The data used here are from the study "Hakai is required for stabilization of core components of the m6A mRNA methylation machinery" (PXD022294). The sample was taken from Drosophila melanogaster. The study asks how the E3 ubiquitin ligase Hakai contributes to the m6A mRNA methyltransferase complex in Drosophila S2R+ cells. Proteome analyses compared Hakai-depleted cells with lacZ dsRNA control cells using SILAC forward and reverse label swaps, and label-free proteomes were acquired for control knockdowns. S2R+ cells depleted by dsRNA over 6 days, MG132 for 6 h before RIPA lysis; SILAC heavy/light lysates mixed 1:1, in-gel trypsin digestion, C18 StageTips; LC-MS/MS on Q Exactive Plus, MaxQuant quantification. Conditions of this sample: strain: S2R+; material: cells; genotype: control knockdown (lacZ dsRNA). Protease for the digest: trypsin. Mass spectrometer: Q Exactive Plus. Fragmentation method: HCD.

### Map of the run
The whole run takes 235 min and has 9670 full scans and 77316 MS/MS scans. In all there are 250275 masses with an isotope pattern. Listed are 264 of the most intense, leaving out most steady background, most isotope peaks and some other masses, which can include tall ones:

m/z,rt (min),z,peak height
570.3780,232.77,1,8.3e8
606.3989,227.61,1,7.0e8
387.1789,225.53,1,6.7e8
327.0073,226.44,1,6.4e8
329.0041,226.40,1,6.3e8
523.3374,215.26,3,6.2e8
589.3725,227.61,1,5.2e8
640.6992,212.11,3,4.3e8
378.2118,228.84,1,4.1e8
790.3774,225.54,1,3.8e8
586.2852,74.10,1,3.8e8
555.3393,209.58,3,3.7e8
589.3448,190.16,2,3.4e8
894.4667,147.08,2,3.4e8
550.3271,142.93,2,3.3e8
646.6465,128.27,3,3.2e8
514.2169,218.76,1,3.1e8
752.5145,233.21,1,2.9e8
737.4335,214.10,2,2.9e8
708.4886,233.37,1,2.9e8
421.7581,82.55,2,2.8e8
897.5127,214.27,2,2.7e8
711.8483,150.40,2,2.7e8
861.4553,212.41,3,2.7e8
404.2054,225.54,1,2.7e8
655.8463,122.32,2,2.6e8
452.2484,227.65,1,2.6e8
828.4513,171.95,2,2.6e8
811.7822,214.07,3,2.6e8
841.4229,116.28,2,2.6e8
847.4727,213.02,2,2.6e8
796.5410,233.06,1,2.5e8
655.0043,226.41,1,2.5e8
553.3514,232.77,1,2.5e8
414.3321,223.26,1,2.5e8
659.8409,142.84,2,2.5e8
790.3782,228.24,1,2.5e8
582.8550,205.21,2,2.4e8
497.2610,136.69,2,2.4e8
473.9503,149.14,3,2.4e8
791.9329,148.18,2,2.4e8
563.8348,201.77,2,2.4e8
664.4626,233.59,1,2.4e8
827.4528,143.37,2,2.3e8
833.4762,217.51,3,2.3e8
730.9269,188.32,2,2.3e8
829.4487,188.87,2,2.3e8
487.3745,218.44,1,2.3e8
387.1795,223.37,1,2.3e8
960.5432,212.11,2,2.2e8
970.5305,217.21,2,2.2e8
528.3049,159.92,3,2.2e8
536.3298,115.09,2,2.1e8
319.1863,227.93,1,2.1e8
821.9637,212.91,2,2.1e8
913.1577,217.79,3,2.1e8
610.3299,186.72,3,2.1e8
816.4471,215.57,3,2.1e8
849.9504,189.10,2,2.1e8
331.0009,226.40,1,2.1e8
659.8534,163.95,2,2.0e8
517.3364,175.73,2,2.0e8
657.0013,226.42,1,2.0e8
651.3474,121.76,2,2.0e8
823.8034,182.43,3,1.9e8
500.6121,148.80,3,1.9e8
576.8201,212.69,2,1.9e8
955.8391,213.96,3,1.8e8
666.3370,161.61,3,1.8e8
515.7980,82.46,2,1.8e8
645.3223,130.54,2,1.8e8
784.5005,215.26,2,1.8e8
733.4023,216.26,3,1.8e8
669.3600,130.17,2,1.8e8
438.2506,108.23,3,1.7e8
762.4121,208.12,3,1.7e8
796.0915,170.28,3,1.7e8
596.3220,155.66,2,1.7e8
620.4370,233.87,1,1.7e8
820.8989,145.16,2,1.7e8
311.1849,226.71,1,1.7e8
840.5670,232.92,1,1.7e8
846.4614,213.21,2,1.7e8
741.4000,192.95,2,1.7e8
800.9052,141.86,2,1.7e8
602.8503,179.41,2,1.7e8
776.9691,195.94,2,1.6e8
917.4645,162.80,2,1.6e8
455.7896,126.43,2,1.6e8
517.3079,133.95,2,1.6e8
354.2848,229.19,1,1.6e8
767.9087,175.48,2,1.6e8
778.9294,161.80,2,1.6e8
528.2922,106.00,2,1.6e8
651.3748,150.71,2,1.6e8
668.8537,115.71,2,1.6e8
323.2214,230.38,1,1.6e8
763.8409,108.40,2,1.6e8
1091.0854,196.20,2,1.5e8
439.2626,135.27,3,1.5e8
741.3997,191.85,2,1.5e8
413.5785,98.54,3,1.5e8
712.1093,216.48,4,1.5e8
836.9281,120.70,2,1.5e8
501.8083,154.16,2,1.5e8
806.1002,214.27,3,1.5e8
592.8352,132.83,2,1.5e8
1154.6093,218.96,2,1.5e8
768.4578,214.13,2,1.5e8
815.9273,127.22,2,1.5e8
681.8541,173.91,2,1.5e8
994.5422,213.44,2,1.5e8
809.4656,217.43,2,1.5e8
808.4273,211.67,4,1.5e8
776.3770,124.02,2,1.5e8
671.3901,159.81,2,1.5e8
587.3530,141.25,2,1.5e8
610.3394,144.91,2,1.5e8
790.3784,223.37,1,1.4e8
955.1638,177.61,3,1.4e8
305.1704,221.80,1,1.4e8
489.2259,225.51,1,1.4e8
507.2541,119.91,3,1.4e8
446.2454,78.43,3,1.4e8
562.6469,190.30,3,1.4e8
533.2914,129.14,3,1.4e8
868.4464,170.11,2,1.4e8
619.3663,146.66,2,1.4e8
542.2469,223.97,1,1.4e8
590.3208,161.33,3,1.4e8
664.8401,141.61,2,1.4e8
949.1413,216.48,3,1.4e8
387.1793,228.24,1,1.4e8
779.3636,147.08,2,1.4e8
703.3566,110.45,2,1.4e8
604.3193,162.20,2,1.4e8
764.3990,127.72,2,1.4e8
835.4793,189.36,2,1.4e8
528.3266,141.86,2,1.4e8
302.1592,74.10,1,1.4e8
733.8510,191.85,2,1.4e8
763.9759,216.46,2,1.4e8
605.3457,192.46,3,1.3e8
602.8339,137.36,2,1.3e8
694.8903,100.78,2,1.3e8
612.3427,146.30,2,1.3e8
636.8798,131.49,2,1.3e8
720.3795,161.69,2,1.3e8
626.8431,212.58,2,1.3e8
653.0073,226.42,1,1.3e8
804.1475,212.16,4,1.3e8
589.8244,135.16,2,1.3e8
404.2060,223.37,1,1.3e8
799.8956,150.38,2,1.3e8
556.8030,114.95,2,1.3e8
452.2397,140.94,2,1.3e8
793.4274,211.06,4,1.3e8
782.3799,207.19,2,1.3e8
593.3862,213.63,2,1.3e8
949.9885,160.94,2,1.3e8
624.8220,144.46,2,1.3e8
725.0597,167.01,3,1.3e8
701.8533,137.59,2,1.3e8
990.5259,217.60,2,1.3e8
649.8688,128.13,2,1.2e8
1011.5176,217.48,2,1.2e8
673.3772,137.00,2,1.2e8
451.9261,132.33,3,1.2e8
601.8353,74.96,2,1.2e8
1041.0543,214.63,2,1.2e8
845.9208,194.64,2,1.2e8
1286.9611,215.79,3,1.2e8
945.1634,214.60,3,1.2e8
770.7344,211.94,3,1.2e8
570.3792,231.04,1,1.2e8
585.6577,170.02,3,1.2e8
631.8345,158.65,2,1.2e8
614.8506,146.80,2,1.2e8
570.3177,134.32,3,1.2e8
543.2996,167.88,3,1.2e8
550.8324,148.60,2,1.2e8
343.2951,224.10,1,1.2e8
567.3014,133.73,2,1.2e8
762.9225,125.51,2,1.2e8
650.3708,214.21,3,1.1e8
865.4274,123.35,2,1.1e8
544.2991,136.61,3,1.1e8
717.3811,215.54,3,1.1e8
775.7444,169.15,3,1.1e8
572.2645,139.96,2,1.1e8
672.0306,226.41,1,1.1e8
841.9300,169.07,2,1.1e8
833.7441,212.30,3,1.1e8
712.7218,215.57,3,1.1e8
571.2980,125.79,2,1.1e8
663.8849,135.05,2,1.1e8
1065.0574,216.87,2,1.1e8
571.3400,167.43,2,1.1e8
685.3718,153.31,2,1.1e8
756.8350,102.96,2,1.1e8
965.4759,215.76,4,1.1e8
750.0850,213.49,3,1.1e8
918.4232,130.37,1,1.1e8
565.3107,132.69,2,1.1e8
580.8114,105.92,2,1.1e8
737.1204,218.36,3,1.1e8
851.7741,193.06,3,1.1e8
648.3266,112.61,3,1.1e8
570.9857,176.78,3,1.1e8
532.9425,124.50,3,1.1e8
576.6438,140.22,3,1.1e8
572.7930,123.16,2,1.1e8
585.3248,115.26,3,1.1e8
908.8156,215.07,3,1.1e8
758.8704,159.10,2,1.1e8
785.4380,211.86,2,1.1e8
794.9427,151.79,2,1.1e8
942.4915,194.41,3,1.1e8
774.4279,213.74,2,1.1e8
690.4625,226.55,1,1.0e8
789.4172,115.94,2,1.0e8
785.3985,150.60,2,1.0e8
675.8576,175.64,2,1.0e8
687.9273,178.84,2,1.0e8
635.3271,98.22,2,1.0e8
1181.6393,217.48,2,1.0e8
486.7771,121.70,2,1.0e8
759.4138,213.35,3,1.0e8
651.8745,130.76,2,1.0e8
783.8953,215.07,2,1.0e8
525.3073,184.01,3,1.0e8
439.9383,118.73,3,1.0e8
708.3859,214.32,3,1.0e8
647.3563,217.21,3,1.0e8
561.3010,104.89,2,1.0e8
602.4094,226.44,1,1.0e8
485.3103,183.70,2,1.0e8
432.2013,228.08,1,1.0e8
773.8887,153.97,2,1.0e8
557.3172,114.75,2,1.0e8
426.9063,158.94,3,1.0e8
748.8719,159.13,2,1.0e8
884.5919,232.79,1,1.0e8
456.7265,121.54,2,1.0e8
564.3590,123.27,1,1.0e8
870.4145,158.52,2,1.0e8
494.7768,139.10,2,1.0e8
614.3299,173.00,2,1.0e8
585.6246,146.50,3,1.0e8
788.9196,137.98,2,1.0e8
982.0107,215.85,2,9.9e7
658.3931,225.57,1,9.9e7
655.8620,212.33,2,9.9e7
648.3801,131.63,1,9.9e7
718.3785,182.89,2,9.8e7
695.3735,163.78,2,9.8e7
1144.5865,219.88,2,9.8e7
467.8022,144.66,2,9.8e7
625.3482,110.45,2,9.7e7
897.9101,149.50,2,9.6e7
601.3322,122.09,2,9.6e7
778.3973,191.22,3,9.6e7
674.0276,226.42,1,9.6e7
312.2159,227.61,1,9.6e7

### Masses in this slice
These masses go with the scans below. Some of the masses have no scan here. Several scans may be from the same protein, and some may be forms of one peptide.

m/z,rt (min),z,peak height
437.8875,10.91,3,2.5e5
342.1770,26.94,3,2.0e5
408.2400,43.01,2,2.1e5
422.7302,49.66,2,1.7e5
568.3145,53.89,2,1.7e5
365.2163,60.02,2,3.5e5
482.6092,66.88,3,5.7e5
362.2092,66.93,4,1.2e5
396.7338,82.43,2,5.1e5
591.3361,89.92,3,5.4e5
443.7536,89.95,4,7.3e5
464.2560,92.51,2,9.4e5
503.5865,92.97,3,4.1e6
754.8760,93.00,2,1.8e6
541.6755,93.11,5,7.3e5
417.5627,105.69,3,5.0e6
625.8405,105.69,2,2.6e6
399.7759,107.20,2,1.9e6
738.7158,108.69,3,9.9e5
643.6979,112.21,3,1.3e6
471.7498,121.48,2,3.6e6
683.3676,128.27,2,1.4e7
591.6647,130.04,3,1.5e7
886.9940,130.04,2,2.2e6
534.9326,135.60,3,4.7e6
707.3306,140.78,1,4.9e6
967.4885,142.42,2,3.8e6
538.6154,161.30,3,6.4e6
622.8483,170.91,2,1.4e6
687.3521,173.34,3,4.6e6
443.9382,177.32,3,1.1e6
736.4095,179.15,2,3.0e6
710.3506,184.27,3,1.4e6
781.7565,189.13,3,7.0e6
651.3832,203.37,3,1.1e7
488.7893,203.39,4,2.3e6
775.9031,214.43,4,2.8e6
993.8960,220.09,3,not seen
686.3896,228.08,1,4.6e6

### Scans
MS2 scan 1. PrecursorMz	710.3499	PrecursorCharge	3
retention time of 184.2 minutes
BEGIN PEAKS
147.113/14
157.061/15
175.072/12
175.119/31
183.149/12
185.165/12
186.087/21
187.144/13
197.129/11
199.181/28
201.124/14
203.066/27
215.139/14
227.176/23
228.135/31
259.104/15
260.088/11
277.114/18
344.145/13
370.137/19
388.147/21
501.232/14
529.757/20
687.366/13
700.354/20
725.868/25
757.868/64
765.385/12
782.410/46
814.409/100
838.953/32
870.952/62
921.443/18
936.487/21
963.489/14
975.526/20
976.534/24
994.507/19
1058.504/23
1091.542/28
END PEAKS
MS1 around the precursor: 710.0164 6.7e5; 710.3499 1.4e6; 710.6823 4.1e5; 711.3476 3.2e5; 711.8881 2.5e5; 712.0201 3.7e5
What it could be:
- SDGQLLDDLLHEQQLTM[+15.9949]R isolated at M+1 (secure)
Fragment annotation: 175.072: a2 | 175.119: y1 | 186.087: GQ internal | 187.144: LT-CO internal | 197.129: LT-H2O internal | 199.181: LL-CO internal | 203.066: b2 | 215.139: LT internal | 227.176: LL internal | 260.088: b3 | 344.145: LDD internal | 370.137: b4-H2O | 388.147: b4 | 501.232: b5 | 529.757: y8++ | 700.354: y11++ | 725.868: y12-CH4SO++ | 757.868: y12++ | 782.410: y13-CH4SO++ | 814.409: y13++ | 838.953: y14-CH4SO++ | 870.952: y14++ | 921.443: y7 | 963.489: y16++ | 994.507: y8-CH4SO | 1058.504: y8

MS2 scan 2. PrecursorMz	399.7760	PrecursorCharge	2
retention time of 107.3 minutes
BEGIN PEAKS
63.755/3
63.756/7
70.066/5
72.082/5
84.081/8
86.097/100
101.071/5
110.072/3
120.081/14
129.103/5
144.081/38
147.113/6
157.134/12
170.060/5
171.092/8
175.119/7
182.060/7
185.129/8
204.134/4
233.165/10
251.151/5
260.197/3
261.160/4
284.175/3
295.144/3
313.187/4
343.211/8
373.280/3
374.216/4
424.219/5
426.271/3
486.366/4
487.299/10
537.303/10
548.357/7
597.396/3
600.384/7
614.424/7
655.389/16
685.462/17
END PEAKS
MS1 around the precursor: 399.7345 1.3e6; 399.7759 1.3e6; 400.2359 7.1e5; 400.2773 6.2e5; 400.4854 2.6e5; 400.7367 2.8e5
What it could be:
- IAQLLLK (secure)
Fragment annotation: 84.081: imm(K-NH3) | 86.097: imm(L/I) | 101.071: imm(Q) | 129.103: y1-H2O | 147.113: y1 | 157.134: a2 | 185.129: b2 | 260.197: y2 | 313.187: b3 | 373.280: y3 | 426.271: b4 | 486.366: y4 | 597.396: y5-NH3 | 614.424: y5 | 685.462: y6

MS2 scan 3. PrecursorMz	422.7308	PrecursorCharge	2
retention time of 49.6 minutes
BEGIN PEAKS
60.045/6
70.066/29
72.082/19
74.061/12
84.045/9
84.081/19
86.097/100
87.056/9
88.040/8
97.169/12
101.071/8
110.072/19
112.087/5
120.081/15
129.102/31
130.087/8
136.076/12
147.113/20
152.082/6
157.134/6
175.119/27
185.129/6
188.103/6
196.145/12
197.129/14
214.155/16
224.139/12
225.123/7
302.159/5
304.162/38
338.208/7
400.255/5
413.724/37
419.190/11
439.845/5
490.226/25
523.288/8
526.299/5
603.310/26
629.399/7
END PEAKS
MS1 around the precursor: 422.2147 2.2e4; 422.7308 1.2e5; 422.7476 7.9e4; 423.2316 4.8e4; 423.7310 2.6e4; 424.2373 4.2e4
What it could be:
- QLLADER (secure)
Fragment annotation: 84.045: imm(E-H2O) | 86.097: imm(L/I) | 88.040: imm(D) | 101.071: a1 | 112.087: imm(R-NH3) | 157.134: LA-CO internal | 175.119: y1 | 185.129: LA internal | 214.155: a2 | 224.139: b2-H2O | 225.123: b2-NH3 | 302.159: y5++ | 304.162: y2 | 338.208: b3-NH3 | 413.724: prec-H2O++ | 419.190: y3 | 490.226: y4 | 523.288: b5-H2O | 603.310: y5

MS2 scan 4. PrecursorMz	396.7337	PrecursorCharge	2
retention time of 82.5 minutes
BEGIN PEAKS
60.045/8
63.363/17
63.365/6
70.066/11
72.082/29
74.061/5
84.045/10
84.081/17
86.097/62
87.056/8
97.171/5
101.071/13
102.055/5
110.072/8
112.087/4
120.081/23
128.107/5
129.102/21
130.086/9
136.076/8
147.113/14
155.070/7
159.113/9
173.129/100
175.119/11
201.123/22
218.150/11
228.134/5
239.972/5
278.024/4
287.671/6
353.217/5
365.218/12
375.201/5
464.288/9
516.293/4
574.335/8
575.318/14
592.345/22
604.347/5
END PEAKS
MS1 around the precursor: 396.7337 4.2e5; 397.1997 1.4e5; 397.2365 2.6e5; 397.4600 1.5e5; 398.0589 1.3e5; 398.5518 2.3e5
What it could be:
- SLQVFAK (secure)
Fragment annotation: 60.045: a1 | 72.082: imm(V) | 84.045: imm(Q-NH3) | 84.081: imm(K-NH3) | 86.097: imm(L/I) | 101.071: imm(Q) | 120.081: imm(F) | 129.102: y1-H2O | 130.086: y1-NH3 | 147.113: y1 | 173.129: a2 | 201.123: b2 | 218.150: y2 | 228.134: QV internal | 353.217: y6++ | 365.218: y3 | 375.201: QVF internal | 464.288: y4 | 575.318: b5 | 592.345: y5

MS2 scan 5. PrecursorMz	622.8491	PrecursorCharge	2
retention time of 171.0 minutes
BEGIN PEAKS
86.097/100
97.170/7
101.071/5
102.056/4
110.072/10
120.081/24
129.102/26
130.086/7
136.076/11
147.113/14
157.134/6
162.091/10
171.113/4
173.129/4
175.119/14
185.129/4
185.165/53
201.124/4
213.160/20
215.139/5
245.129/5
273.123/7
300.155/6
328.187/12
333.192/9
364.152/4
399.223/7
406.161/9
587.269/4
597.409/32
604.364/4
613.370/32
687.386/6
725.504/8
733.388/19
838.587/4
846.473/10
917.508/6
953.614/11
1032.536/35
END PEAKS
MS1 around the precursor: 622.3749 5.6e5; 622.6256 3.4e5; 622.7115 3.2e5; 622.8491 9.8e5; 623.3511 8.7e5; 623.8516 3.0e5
What it could be:
- LVDAISEALWK (secure)
Fragment annotation: 86.097: imm(L/I) | 102.056: imm(E) | 129.102: y1-H2O | 130.086: y1-NH3 | 147.113: y1 | 157.134: AI-CO internal | 173.129: IS-CO internal | 185.129: AI internal | 185.165: a2 | 201.124: IS internal | 213.160: b2 | 300.155: DAI internal | 328.187: b3 | 333.192: y2 | 399.223: b4 | 733.388: y6 | 846.473: y7 | 917.508: y8 | 1032.536: y9

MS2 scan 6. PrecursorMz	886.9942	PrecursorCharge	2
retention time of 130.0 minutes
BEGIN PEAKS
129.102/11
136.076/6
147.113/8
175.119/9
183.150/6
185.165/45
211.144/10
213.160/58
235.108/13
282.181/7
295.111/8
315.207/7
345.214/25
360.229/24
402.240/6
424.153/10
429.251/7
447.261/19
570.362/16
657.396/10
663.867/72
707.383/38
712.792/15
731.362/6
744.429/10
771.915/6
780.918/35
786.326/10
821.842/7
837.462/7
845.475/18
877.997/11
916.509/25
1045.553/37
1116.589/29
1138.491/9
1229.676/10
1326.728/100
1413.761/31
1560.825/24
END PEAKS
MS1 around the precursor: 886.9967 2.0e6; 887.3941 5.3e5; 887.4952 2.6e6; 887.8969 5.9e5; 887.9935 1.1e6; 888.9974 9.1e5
What it could be:
- VLFSPLAEATSSPKPTK (secure)
Fragment annotation: 129.102: y1-H2O | 147.113: y1 | 183.150: PL-CO internal | 185.165: a2 | 211.144: PL internal | 213.160: b2 | 235.108: FS internal | 282.181: PLA internal | 345.214: y3 | 360.229: b3 | 429.251: b4-H2O | 447.261: b4 | 570.362: y5 | 657.396: b6 | 663.867: y13++ | 707.383: y14++ | 744.429: y7 | 771.915: y15-H2O++ | 780.918: y15++ | 837.462: y16++ | 845.475: y8 | 877.997: prec-H2O++ | 916.509: y9 | 1045.553: y10 | 1116.589: b11 | 1229.676: y12 | 1326.728: y13 | 1413.761: y14 | 1560.825: y15

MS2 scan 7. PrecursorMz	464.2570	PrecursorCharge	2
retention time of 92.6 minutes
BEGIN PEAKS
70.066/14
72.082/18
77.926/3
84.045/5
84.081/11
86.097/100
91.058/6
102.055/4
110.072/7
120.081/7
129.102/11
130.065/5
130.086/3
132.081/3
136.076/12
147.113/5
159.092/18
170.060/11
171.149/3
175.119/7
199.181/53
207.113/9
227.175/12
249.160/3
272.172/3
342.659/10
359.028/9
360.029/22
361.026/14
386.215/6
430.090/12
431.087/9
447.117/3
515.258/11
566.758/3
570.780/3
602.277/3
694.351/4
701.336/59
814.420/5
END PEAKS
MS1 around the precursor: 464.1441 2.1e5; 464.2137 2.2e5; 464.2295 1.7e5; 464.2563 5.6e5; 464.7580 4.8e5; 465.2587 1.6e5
What it could be:
- IIWENPR (secure)
Fragment annotation: 70.066: imm(P) | 84.045: imm(E-H2O) | 86.097: imm(L/I) | 102.055: imm(E) | 159.092: imm(W) | 175.119: y1 | 199.181: a2 | 227.175: b2 | 272.172: y2 | 342.659: y5-NH3++ | 386.215: y3 | 515.258: y4 | 701.336: y5 | 814.420: y6

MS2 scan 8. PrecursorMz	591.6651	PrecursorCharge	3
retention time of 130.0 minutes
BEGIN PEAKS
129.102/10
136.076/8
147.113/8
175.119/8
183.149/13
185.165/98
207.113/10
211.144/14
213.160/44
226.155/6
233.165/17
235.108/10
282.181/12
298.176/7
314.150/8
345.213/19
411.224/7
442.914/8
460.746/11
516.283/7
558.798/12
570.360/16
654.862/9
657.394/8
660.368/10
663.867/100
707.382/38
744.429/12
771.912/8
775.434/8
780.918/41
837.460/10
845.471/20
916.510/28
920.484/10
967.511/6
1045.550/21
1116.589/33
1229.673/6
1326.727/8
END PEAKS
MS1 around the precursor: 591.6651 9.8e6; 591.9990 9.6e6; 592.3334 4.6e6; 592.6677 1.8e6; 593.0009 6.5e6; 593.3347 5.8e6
Same neutral mass as scan 6, at another charge and at about the same time. Recurring here: scan 6's y9, y10, y12, y13, y13++, y14++, y15++ and y16++.
What it could be:
- VLFSPLAEATSSPKPTK (secure)
Fragment annotation: 129.102: y1-H2O | 147.113: y1 | 183.149: PL-CO internal | 185.165: a2 | 207.113: FS-CO internal | 211.144: PL internal | 213.160: b2 | 226.155: PK internal | 235.108: FS internal | 282.181: PLA internal | 298.176: SPL internal | 345.213: y3 | 411.224: PLAE internal | 558.798: y11++ | 570.360: y5 | 654.862: y13-H2O++ | 657.394: b6 | 663.867: y13++ | 707.382: y14++ | 744.429: y7 | 771.912: y15-H2O++ | 780.918: y15++ | 837.460: y16++ | 845.471: y8 | 916.510: y9 | 1045.550: y10 | 1116.589: b11 | 1229.673: y12 | 1326.727: y13

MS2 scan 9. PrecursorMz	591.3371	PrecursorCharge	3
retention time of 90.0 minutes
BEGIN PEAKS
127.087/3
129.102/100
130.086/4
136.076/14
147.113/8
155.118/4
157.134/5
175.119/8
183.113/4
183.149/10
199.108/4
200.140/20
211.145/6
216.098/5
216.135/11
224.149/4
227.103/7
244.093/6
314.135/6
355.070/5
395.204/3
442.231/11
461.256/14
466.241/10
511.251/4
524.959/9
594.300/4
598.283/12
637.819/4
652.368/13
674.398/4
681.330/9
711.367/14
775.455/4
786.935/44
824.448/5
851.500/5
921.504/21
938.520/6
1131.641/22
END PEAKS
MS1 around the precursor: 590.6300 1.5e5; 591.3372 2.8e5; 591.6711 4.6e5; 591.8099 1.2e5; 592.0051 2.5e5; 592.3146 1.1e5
What it could be:
- AKPESKPIPIISGSGYK (secure)
Fragment annotation: 129.102: y1-H2O | 130.086: y1-NH3 | 136.076: imm(Y) | 147.113: y1 | 183.113: b2-NH3 | 183.149: PI-CO internal | 199.108: PE-CO internal | 200.140: b2 | 211.145: PI internal | 216.135: SK internal | 227.103: PE internal | 314.135: PES internal | 442.231: KPES internal | 461.256: y9++ | 511.251: y5 | 524.959: y15+++ | 598.283: y6 | 652.368: PESKPI internal | 711.367: y7 | 786.935: y15++ | 824.448: y8 | 851.500: b8 | 921.504: y9 | 1131.641: y11

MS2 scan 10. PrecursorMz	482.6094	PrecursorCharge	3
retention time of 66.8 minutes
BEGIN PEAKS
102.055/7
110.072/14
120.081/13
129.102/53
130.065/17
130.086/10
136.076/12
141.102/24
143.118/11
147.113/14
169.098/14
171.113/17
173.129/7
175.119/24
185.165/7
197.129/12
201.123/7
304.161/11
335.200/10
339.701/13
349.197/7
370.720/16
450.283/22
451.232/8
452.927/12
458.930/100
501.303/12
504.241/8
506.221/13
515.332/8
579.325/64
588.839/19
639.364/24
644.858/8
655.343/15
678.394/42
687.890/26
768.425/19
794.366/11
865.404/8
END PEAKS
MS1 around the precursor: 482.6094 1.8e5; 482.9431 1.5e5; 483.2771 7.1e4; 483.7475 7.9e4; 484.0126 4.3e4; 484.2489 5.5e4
What it could be:
- APTKQELVEFRK (secure)
Fragment annotation: 102.055: imm(E) | 120.081: imm(F) | 129.102: y1-H2O | 130.086: y1-NH3 | 141.102: a2 | 147.113: y1 | 169.098: b2 | 339.701: y5++ | 450.283: y3 | 458.930: y11+++ | 579.325: y4 | 588.839: y9++ | 639.364: y10++ | 655.343: b6 | 678.394: y5 | 687.890: y11++ | 768.425: b7

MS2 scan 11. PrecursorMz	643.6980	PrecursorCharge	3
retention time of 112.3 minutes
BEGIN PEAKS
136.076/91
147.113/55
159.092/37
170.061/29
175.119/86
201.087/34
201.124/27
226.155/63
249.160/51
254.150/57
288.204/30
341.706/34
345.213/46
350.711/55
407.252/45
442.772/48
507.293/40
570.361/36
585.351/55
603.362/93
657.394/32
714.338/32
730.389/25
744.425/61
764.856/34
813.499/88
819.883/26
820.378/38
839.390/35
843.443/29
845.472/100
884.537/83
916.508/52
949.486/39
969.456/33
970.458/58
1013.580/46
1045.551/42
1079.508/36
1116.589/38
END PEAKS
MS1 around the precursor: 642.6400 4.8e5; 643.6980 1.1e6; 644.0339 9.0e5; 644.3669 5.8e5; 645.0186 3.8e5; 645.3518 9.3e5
Against scan 6, the neutral mass is about 156.10 Da heavier. Shared peaks include that scan's y1, y3, y5, y7, y8, y9 and y10. Moved by the same mass: that scan's b4 to 603.362 (b5 here), b6 to 813.499 (b7 here).
What it could be:
- RVLFSPLAEATSSPKPTK (secure)
Fragment annotation: 147.113: y1 | 201.087: AE internal | 226.155: PK internal | 341.706: b6-H2O++ | 345.213: y3 | 350.711: b6++ | 407.252: b7++ | 442.772: b8++ | 507.293: b9++ | 570.361: y5 | 585.351: b5-H2O | 603.362: b5 | 657.394: y6 | 744.425: y7 | 813.499: b7 | 845.472: y8 | 884.537: b8 | 916.508: y9 | 1013.580: b9 | 1045.551: y10 | 1116.589: y11

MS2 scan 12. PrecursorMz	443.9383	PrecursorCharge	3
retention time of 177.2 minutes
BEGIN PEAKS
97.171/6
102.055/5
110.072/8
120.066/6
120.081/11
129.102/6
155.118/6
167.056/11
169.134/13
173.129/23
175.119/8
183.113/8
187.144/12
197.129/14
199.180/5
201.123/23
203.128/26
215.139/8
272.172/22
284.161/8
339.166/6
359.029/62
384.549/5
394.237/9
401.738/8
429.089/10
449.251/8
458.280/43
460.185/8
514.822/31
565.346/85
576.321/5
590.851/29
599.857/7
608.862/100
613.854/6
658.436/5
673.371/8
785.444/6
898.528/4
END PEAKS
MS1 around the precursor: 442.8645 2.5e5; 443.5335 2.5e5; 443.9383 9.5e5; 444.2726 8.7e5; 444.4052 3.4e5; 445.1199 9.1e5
What it could be:
- LSTLLNFLRPR (secure)
Fragment annotation: 120.081: imm(F) | 173.129: a2 | 175.119: y1 | 183.113: b2-H2O | 187.144: TL-CO internal | 197.129: TL-H2O internal | 201.123: b2 | 215.139: TL internal | 272.172: y2 | 284.161: b3-H2O | 401.738: y6++ | 458.280: y7++ | 514.822: y8++ | 565.346: y9++ | 599.857: y10-H2O++ | 608.862: y10++ | 785.444: y6-NH3 | 898.528: y7-NH3

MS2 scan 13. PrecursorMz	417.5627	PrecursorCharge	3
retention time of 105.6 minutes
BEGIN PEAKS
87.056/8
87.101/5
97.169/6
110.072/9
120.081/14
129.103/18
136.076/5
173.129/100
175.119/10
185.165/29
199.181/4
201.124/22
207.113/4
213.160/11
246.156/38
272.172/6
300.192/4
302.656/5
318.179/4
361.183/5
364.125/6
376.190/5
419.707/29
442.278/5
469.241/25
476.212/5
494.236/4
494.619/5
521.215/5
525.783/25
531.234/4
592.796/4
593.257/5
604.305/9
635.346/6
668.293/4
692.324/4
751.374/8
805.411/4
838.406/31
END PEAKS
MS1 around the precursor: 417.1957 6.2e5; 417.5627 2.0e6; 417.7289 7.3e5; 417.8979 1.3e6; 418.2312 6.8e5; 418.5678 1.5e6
What it could be:
- SLIVSFKDDAR (secure)
Fragment annotation: 120.081: imm(F) | 173.129: a2 | 175.119: y1 | 185.165: IV-CO internal | 201.124: b2 | 213.160: IV internal | 246.156: y2 | 300.192: IVS internal | 302.656: y5++ | 361.183: y3 | 376.190: y6++ | 419.707: y7++ | 469.241: y8++ | 476.212: y4 | 525.783: y9++ | 604.305: y5 | 751.374: y6 | 838.406: y7

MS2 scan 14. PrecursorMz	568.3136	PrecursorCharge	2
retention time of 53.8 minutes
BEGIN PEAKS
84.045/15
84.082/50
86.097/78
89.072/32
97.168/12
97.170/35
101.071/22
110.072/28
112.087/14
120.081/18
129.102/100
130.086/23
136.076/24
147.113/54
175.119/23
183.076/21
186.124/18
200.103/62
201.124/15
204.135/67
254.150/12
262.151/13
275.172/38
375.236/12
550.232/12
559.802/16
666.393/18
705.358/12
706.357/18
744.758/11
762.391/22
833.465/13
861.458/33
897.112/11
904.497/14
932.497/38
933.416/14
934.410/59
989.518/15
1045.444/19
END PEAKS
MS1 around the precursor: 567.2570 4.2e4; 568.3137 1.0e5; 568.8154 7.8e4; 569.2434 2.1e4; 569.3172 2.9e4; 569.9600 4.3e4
What it could be:
- RAVSFSGGVAGK (probable)
Fragment annotation: 84.082: imm(K-NH3) | 112.087: imm(R-NH3) | 120.081: imm(F) | 129.102: y1-H2O | 130.086: y1-NH3 | 147.113: y1 | 186.124: y2-H2O | 204.135: y2 | 275.172: y3 | 559.802: prec-NH3++ | 762.391: b8 | 833.465: a9 | 861.458: b9 | 904.497: a10 | 932.497: b10 | 989.518: b11

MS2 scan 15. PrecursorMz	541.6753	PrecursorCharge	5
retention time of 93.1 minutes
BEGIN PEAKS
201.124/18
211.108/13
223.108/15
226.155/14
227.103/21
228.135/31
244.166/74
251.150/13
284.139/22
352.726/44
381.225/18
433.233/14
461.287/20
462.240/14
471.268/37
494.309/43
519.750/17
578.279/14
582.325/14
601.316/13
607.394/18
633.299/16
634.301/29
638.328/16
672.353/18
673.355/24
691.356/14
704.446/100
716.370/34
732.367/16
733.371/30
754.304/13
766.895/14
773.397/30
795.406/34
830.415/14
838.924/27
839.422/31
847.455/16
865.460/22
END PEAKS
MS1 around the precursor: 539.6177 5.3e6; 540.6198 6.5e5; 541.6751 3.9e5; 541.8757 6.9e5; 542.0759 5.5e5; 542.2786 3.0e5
What it could be:
- VQKPEPWYSGTSSSHNSQPLLHPK (secure)
Fragment annotation: 211.108: b2-NH3 | 226.155: y2-H2O | 227.103: PE internal | 228.135: b2 | 244.166: y2 | 251.150: LH internal | 284.139: PW internal | 352.726: y6++ | 381.225: y3 | 433.233: b7++ | 461.287: PLLH internal | 494.309: y4 | 578.279: b10-NH3++ | 582.325: b5 | 607.394: y5 | 704.446: y6 | 716.370: y13++ | 766.895: y14++ | 795.406: y15++ | 830.415: y16-NH3++ | 838.924: y16++ | 839.422: y16++ isotope | 865.460: b7

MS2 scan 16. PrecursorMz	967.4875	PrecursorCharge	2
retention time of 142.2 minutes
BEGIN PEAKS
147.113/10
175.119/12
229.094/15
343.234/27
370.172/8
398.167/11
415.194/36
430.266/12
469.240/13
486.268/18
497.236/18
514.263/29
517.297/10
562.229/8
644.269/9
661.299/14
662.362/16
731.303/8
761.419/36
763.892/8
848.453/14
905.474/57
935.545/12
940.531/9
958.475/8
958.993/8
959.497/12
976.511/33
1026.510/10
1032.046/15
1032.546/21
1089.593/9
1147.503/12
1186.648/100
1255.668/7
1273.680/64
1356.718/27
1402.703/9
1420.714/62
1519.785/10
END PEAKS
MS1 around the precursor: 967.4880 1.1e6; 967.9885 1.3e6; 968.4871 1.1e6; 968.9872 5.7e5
What it could be:
- VSNNVM[+15.9949]SPLAGSPFSSPVK (secure)
Fragment annotation: 147.113: y1 | 229.094: NN internal | 343.234: y3 | 398.167: b4-NH3 | 415.194: b4 | 430.266: y4 | 486.268: a5 | 497.236: b5-NH3 | 514.263: b5 | 517.297: y5 | 644.269: b6-NH3 | 661.299: b6 | 731.303: b7-NH3 | 761.419: y7 | 848.453: y8 | 905.474: y9 | 958.475: b9 | 976.511: y10 | 1089.593: y11 | 1186.648: y12 | 1255.668: y13-H2O | 1273.680: y13 | 1356.718: y14-CH4SO | 1402.703: y14-H2O | 1420.714: y14 | 1519.785: y15

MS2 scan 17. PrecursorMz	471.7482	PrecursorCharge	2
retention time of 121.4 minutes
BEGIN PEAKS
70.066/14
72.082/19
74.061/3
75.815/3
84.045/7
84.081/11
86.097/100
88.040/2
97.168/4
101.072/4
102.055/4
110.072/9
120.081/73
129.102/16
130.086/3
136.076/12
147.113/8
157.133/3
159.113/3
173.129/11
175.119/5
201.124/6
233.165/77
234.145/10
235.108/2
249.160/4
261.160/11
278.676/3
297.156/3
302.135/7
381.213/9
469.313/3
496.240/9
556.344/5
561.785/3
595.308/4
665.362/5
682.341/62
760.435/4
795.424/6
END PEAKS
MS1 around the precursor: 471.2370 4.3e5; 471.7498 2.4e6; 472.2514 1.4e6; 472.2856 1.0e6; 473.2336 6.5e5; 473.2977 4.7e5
What it could be:
- FISVDFSK (secure)
Fragment annotation: 72.082: imm(V) | 84.081: imm(K-NH3) | 86.097: imm(L/I) | 88.040: imm(D) | 120.081: imm(F) | 129.102: y1-H2O | 130.086: y1-NH3 | 147.113: y1 | 173.129: IS-CO internal | 201.124: IS internal | 233.165: a2 | 234.145: y2 | 235.108: FS internal | 261.160: b2 | 302.135: SVD internal | 381.213: y3 | 496.240: y4 | 595.308: y5 | 682.341: y6 | 795.424: y7

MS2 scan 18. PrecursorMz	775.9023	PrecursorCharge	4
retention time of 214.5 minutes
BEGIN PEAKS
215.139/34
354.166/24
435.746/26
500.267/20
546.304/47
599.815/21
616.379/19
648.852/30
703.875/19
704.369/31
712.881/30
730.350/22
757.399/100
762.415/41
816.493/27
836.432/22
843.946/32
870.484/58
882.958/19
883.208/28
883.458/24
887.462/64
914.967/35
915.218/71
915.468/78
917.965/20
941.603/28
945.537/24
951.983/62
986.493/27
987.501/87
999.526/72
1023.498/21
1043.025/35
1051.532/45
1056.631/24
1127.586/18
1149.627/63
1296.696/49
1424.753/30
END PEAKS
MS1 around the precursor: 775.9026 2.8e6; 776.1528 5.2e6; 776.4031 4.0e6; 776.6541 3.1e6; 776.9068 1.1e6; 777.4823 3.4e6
What it could be:
- LREFPNLEQAESYVQFGFESIEALKR (secure)
Fragment annotation: 435.746: b7++ | 500.267: b8++ | 546.304: b4 | 599.815: b10++ | 616.379: y5 | 648.852: y11++ | 703.875: y12-H2O++ | 704.369: y12-NH3++ | 712.881: y12++ | 757.399: b6 | 762.415: y13++ | 816.493: y7 | 843.946: y14++ | 870.484: b7 | 887.462: y15++ | 945.537: y8 | 951.983: y16++ | 987.501: y17++ | 999.526: b8 | 1043.025: y18-NH3++ | 1051.532: y18++ | 1127.586: b9 | 1149.627: y10 | 1296.696: y11 | 1424.753: y12

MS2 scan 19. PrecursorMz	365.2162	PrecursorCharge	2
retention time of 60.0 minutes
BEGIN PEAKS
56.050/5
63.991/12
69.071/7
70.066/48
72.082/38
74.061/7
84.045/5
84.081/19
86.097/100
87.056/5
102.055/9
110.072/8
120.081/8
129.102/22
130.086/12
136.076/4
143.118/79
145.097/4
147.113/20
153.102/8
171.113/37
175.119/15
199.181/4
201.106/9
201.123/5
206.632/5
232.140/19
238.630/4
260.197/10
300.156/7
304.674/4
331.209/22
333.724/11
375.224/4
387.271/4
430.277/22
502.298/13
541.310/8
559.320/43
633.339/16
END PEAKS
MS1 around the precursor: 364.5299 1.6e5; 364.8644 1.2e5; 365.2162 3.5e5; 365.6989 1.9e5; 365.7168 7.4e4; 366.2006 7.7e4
What it could be:
- GLEVVGR (secure)
Fragment annotation: 72.082: imm(V) | 84.045: imm(E-H2O) | 86.097: imm(L/I) | 102.055: imm(E) | 143.118: a2 | 153.102: b2-H2O | 171.113: b2 | 175.119: y1 | 232.140: y2 | 300.156: b3 | 331.209: y3 | 430.277: y4 | 541.310: y5-H2O | 559.320: y5

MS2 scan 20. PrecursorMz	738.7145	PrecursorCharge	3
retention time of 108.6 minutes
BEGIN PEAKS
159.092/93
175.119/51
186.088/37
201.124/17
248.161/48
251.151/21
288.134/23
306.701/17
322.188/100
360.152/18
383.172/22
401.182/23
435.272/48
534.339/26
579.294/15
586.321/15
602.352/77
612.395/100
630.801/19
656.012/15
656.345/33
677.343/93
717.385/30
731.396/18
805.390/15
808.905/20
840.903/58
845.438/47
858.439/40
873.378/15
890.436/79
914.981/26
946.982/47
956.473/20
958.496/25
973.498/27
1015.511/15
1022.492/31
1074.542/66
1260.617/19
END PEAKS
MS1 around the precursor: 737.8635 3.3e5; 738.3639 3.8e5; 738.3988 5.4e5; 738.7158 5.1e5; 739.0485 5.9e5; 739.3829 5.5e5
What it could be:
- IAHLVASYVTHSQEVSVAM[+15.9949]R (secure)
Fragment annotation: 175.119: y1 | 322.188: b3 | 435.272: b4 | 534.339: b5 | 579.294: y5 | 630.801: y11++ | 677.343: y18+++ | 717.385: prec-CH4SO+++ | 805.390: y14++ | 808.905: y15-CH4SO++ | 840.903: y15++ | 858.439: y16-CH4SO++ | 890.436: y16++ | 958.496: y9-CH4SO | 1015.511: y18++ | 1022.492: y9 | 1260.617: y11

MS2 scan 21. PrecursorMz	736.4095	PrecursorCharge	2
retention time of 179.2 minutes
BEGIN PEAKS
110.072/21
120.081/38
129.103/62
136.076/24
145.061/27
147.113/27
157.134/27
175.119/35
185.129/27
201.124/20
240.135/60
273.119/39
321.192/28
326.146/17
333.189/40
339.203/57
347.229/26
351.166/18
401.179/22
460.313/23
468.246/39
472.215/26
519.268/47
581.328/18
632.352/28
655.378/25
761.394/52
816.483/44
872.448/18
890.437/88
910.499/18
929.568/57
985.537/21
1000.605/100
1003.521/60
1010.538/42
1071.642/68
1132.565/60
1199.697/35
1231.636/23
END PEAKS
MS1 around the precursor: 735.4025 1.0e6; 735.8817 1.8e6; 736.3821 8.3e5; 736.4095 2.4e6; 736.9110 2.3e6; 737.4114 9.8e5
What it could be:
- SGQQAALNELLSLK (secure)
Fragment annotation: 129.103: y1-H2O | 145.061: b2 | 147.113: y1 | 273.119: b3 | 347.229: y3 | 401.179: b4 | 460.313: y4 | 472.215: b5 | 655.378: y12-H2O++ | 816.483: y7 | 929.568: y8 | 1000.605: y9 | 1071.642: y10 | 1199.697: y11

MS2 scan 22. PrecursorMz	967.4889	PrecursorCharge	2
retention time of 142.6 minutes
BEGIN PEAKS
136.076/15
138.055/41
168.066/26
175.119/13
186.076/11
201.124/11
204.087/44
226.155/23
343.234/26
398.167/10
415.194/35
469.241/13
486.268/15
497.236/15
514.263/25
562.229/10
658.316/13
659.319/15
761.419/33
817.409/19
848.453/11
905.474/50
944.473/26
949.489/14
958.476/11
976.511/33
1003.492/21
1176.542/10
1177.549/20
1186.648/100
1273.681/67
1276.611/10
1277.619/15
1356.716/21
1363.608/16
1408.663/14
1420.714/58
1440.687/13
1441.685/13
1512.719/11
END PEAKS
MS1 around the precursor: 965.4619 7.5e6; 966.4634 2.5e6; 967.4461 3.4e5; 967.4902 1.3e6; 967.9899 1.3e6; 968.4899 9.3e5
Same precursor as scan 16 and at about the same time. The peaks in common include scan 16's y3, y7, y8, y9, y10, y12, y13 and y14.
What it could be:
- VSNNVM[+15.9949]SPLAGSPFSSPVK (secure)
Fragment annotation: 343.234: y3 | 398.167: b4-NH3 | 415.194: b4 | 486.268: a5 | 497.236: b5-NH3 | 514.263: b5 | 761.419: y7 | 817.409: y16++ | 848.453: y8 | 905.474: y9 | 976.511: y10 | 1186.648: y12 | 1273.681: y13 | 1356.716: y14-CH4SO | 1420.714: y14

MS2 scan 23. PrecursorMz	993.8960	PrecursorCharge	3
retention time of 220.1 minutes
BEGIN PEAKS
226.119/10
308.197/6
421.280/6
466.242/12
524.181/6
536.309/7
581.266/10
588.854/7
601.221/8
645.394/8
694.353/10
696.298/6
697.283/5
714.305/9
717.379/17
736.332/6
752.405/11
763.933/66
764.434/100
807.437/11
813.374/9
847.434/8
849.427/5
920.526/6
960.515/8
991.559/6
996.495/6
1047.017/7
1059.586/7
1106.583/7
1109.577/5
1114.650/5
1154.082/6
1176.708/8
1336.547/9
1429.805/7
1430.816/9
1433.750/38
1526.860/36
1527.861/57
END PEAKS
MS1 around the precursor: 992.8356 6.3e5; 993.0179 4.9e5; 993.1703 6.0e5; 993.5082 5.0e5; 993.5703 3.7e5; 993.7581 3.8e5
What it could be:
- GPALLQEILQLIAAIPQVQTQPETLHR isolated at M+2 (uncertain)
Fragment annotation: 226.119: b3 | 717.379: y12++ | 752.405: y6 | 1109.577: y9 | 1176.708: b11 | 1433.750: y12

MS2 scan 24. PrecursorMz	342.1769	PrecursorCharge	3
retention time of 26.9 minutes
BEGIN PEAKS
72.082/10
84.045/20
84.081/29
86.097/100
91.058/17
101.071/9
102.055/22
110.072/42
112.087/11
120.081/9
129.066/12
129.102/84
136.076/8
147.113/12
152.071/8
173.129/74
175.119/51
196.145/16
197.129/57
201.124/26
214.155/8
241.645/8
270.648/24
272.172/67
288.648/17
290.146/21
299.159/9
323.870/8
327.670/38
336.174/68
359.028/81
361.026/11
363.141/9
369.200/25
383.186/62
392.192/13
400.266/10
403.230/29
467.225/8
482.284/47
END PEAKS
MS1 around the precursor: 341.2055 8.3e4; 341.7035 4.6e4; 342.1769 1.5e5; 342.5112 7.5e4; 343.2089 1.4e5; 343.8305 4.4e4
What it could be:
- QIEGGHIDR (secure)
Fragment annotation: 84.045: imm(E-H2O) | 86.097: imm(L/I) | 101.071: a1 | 102.055: imm(E) | 110.072: imm(H) | 112.087: imm(R-NH3) | 175.119: y1 | 214.155: a2 | 270.648: y4++ | 290.146: y2 | 299.159: y5++ | 327.670: y6++ | 336.174: prec-H2O+++ | 383.186: y7-H2O++ | 392.192: y7++ | 403.230: y3 | 467.225: b5-H2O

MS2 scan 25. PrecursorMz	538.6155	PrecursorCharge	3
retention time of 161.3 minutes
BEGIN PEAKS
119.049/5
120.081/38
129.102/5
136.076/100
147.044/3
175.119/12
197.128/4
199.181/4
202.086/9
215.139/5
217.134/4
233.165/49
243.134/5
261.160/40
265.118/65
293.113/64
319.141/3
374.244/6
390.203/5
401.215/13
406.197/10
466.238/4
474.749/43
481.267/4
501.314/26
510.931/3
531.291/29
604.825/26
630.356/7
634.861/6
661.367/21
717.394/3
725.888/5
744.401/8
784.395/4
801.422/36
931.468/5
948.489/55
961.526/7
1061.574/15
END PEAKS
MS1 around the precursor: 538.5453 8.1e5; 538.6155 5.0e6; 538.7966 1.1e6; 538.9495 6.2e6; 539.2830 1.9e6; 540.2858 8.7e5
What it could be:
- YELFIFGNEPTKR (secure)
Fragment annotation: 120.081: imm(F) | 136.076: imm(Y) | 175.119: y1 | 215.139: EL-CO internal | 233.165: LF-CO internal | 243.134: EL internal | 261.160: LF internal | 265.118: a2 | 293.113: b2 | 319.141: FGN internal | 374.244: LFI internal | 390.203: ELF internal | 401.215: y7++ | 406.197: b3 | 466.238: y8-NH3++ | 474.749: y8++ | 501.314: y4 | 531.291: y9++ | 604.825: y10++ | 630.356: y5 | 661.367: y11++ | 725.888: y12++ | 744.401: y6 | 784.395: y7-NH3 | 801.422: y7 | 931.468: y8-NH3 | 948.489: y8 | 1061.574: y9

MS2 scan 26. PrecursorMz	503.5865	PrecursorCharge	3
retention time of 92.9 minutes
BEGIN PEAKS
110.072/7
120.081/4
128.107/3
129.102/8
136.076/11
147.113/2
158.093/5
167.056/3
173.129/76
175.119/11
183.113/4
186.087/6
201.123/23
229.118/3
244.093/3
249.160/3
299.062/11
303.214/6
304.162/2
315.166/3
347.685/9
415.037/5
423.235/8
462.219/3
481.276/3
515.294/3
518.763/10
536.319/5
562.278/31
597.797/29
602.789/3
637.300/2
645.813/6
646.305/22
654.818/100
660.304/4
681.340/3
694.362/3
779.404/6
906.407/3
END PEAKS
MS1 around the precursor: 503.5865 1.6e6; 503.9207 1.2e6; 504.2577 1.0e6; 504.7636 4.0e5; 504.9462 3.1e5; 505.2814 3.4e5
What it could be:
- SLNASLNDSFRER (secure)
Fragment annotation: 120.081: imm(F) | 158.093: y1-NH3 | 173.129: a2 | 175.119: y1 | 183.113: b2-H2O | 186.087: NA internal | 201.123: b2 | 304.162: y2 | 315.166: b3 | 347.685: y5++ | 462.219: y7++ | 518.763: y8++ | 562.278: y9++ | 597.797: y10++ | 645.813: y11-H2O++ | 646.305: y11-NH3++ | 654.818: y11++ | 694.362: y5 | 906.407: y7-NH3

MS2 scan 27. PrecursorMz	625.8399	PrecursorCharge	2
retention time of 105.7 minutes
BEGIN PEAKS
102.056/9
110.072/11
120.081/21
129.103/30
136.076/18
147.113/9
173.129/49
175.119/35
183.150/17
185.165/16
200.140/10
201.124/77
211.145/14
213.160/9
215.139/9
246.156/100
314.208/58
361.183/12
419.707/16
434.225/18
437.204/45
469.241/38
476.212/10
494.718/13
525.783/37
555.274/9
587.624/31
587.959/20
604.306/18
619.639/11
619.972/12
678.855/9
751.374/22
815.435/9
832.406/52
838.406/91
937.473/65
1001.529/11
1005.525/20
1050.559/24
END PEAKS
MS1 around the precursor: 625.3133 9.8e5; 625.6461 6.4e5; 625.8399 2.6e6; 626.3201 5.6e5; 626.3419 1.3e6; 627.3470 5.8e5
Same neutral mass as scan 13, at another charge and at about the same time. Shared peaks include scan 13's y3, y4, y5, y6, y7, y7++, y8++ and y9++.
What it could be:
- SLIVSFKDDAR (secure)
Fragment annotation: 120.081: imm(F) | 173.129: a2 | 175.119: y1 | 185.165: IV-CO internal | 201.124: b2 | 213.160: IV internal | 246.156: y2 | 314.208: b3 | 361.183: y3 | 419.707: y7++ | 469.241: y8++ | 476.212: y4 | 525.783: y9++ | 604.306: y5 | 751.374: y6 | 838.406: y7 | 937.473: y8 | 1005.525: b9 | 1050.559: y9

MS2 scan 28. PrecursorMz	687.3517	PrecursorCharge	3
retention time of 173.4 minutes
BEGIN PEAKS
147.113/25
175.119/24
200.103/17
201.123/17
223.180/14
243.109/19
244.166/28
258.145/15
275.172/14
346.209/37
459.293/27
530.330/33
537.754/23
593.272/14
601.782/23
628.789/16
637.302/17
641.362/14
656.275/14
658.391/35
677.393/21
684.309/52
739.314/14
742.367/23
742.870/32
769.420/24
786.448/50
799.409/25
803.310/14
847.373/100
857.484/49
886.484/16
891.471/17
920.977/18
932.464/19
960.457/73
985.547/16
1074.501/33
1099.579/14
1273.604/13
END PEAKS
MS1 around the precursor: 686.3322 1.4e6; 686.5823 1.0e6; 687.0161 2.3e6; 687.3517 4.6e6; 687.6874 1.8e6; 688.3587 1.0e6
What it could be:
- RPWEDYLNQAQQALAQK isolated at M+1 (probable)
Fragment annotation: 147.113: y1 | 200.103: QA internal | 243.109: NQ internal | 258.145: y2-NH3 | 275.172: y2 | 346.209: y3 | 459.293: y4 | 530.330: y5 | 537.754: b8++ | 593.272: b9-NH3++ | 601.782: b9++ | 628.789: b10-NH3++ | 637.302: b10++ | 641.362: y6-NH3 | 658.391: y6 | 684.309: b5 | 769.420: y7-NH3 | 786.448: y7 | 847.373: b6 | 857.484: y8 | 932.464: a7 | 960.457: b7 | 985.547: y9 | 1074.501: b8 | 1099.579: y10 | 1273.604: b10

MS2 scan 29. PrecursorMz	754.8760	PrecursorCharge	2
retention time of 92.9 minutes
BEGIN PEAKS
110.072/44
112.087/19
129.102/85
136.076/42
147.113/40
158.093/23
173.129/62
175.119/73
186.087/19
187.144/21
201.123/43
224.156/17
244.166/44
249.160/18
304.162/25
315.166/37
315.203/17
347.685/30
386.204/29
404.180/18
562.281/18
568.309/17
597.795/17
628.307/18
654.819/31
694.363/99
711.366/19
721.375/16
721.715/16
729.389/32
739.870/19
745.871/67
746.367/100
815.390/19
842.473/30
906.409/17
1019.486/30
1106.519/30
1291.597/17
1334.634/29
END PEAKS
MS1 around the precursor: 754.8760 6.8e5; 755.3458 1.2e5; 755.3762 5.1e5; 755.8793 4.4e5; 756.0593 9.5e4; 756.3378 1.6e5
Same neutral mass as scan 26, at another charge and at about the same time. Shared peaks include scan 26's b2, b3, y1, y2, y5, y9++, y10++ and y11++.
What it could be:
- SLNASLNDSFRER (secure)
Fragment annotation: 112.087: imm(R-NH3) | 158.093: y1-NH3 | 173.129: a2 | 175.119: y1 | 186.087: NA internal | 201.123: b2 | 304.162: y2 | 315.166: b3 | 386.204: b4 | 562.281: y9++ | 568.309: b6-H2O | 597.795: y10++ | 654.819: y11++ | 694.363: y5 | 711.366: y12++ | 745.871: prec-H2O++ | 746.367: prec-NH3++ | 815.390: b8 | 906.409: y7-NH3 | 1019.486: y8-NH3 | 1106.519: y9-NH3 | 1291.597: y11-NH3 | 1334.634: b12

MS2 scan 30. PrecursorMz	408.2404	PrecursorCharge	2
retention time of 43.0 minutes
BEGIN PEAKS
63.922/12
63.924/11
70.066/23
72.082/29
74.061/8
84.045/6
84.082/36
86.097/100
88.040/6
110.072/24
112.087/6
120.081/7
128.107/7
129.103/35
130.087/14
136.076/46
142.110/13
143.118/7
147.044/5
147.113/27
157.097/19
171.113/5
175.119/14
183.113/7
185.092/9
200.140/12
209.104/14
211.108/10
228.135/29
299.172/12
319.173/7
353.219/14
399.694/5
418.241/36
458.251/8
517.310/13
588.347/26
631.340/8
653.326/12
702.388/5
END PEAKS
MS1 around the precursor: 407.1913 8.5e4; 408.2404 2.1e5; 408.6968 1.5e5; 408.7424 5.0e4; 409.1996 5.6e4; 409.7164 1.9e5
What it could be:
- LNAVVSGR (secure)
Fragment annotation: 72.082: imm(V) | 86.097: imm(L/I) | 112.087: imm(R-NH3) | 143.118: AV-CO internal | 171.113: AV internal | 175.119: y1 | 200.140: a2 | 211.108: b2-NH3 | 228.135: b2 | 299.172: b3 | 319.173: y3 | 418.241: y4 | 517.310: y5 | 588.347: y6 | 702.388: y7

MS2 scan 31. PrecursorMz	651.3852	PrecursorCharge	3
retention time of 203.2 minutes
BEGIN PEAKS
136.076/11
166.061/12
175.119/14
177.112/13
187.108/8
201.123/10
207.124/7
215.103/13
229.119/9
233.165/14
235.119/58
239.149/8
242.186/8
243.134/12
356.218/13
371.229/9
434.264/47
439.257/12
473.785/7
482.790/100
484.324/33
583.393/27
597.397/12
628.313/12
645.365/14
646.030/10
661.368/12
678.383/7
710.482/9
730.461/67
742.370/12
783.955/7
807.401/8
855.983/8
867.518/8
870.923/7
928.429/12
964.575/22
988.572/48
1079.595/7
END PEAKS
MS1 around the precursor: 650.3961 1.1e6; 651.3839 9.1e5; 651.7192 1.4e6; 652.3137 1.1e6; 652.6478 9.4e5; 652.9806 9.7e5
What it could be:
- KLELLLYDPHFVPVLR (secure)
Fragment annotation: 136.076: imm(Y) | 175.119: y1 | 177.112: b3-H2O++ | 207.124: PH-CO internal | 235.119: PH internal | 242.186: b2 | 243.134: LE internal | 356.218: LEL internal | 371.229: b3 | 434.264: y7++ | 482.790: y8++ | 484.324: y4 | 583.393: y5 | 597.397: b5 | 678.383: y11++ | 710.482: b6 | 730.461: y6 | 855.983: y14++ | 867.518: y7 | 964.575: y8 | 988.572: b8 | 1079.595: y9

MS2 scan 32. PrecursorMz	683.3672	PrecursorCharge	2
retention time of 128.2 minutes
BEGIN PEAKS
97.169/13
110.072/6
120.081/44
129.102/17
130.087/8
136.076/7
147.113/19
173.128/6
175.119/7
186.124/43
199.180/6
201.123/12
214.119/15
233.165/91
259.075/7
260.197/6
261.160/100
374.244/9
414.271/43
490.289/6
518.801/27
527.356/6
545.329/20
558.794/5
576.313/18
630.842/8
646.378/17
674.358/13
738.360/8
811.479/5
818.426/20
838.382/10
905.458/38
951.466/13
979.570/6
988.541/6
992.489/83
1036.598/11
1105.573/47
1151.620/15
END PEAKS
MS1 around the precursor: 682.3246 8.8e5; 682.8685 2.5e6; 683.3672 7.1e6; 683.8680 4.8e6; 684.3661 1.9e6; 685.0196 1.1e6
What it could be:
- FLISSGDTPTSLK (secure)
Fragment annotation: 120.081: imm(F) | 129.102: y1-H2O | 130.087: y1-NH3 | 147.113: y1 | 173.128: IS-CO internal | 201.123: IS internal | 233.165: a2 | 260.197: y2 | 261.160: b2 | 374.244: b3 | 545.329: y5 | 646.378: y6 | 674.358: prec-H2O++ | 818.426: y8 | 905.458: y9 | 992.489: y10 | 1105.573: y11

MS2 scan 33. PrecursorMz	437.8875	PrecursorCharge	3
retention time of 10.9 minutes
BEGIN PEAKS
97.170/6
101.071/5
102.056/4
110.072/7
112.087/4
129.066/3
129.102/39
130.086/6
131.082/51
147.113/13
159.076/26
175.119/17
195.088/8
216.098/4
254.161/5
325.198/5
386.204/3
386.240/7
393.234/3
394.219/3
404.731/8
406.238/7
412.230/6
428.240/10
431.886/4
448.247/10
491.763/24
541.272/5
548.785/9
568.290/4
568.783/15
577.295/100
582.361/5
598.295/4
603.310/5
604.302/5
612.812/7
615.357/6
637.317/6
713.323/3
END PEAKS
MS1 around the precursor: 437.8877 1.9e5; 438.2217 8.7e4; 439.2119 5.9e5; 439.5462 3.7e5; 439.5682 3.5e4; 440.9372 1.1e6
What it could be:
- SAGNSSPVHSGRR (probable)
Fragment annotation: 101.071: AG-CO internal | 110.072: imm(H) | 112.087: imm(R-NH3) | 129.066: AG internal | 131.082: a2 | 159.076: b2 | 175.119: y1 | 216.098: b3 | 404.731: y7++ | 431.886: prec-H2O+++ | 448.247: y8++ | 491.763: y9++ | 548.785: y10++ | 568.290: y11-H2O++ | 568.783: y11-NH3++ | 577.295: y11++ | 604.302: y12-NH3++ | 612.812: y12++

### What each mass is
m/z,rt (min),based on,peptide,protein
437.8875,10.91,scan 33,SAGNSSPVHSGRR,Ankle2
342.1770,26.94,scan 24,QIEGGHIDR,Ankle2
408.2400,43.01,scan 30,LNAVVSGR,Ankle2
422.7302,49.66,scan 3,QLLADER,Ankle2
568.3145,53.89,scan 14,RAVSFSGGVAGK,Sptz
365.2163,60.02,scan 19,GLEVVGR,Ankle2
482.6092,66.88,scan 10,APTKQELVEFRK,Ankle2
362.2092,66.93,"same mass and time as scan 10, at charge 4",APTKQELVEFRK,Ankle2
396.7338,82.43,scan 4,SLQVFAK,Ankle2
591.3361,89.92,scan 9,AKPESKPIPIISGSGYK,Ankle2
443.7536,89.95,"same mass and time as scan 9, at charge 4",AKPESKPIPIISGSGYK,Ankle2
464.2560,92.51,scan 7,IIWENPR,Ankle2
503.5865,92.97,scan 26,SLNASLNDSFRER,Ankle2
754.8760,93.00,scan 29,SLNASLNDSFRER,Ankle2
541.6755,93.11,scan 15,VQKPEPWYSGTSSSHNSQPLLHPK,Ankle2
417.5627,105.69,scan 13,SLIVSFKDDAR,Ankle2
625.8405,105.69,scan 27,SLIVSFKDDAR,Ankle2
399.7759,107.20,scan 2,IAQLLLK,Ankle2
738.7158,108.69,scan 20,IAHLVASYVTHSQEVSVAM[+15.9949]R,Ankle2
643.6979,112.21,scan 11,RVLFSPLAEATSSPKPTK,Ankle2
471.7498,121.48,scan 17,FISVDFSK,Ankle2
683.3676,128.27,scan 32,FLISSGDTPTSLK,Ankle2
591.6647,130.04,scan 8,VLFSPLAEATSSPKPTK,Ankle2
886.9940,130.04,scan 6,VLFSPLAEATSSPKPTK,Ankle2
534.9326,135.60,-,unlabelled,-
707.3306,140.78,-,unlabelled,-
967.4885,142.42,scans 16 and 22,VSNNVM[+15.9949]SPLAGSPFSSPVK,Ankle2
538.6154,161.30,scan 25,YELFIFGNEPTKR,Ankle2
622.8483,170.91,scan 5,LVDAISEALWK,Sptz
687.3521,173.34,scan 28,RPWEDYLNQAQQALAQK isolated at M+1,GH15213p (Q8MRM6)
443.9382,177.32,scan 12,LSTLLNFLRPR,Sptz
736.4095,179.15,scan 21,SGQQAALNELLSLK,Sptz
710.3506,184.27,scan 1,SDGQLLDDLLHEQQLTM[+15.9949]R isolated at M+1,Sptz
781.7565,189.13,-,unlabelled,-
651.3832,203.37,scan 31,KLELLLYDPHFVPVLR,Ankle2
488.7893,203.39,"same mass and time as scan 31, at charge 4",KLELLLYDPHFVPVLR,Ankle2
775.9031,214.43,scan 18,LREFPNLEQAESYVQFGFESIEALKR,Ankle2
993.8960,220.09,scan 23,GPALLQEILQLIAAIPQVQTQPETLHR isolated at M+2 (uncertain),"Sptz, if the peptide is right"
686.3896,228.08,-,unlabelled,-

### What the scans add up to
- Scans 1, 5, 12, 14 and 21: 5 peptides of Zinc finger FYVE domain-containing protein 26 homolog (Sptz, Q9VGP1). These scans cover residues 136-153, 252-262, 466-476, 543-554 and 795-808 of its 2243 residues. Scan 23 may belong here too.
- Scans 2, 3, 4, 6, 7, 8, 9, 10, 11, 13, 15, 16, 17, 18, 19, 20, 22, 24, 25, 26, 27, 29, 30, 31, 32 and 33: 22 peptides of Ankyrin repeat and LEM domain-containing protein 2 homolog (Ankle2, Q8MQX9). These scans cover residues 104-129, 133-149, 230-250, 254-273, 292-298, 393-408, 471-489, 500-529, 594-606, 616-622, 720-726, 755-773, 778-797, 809-815, 989-1001, 1048-1071 and 1079-1086 of its 1174 residues.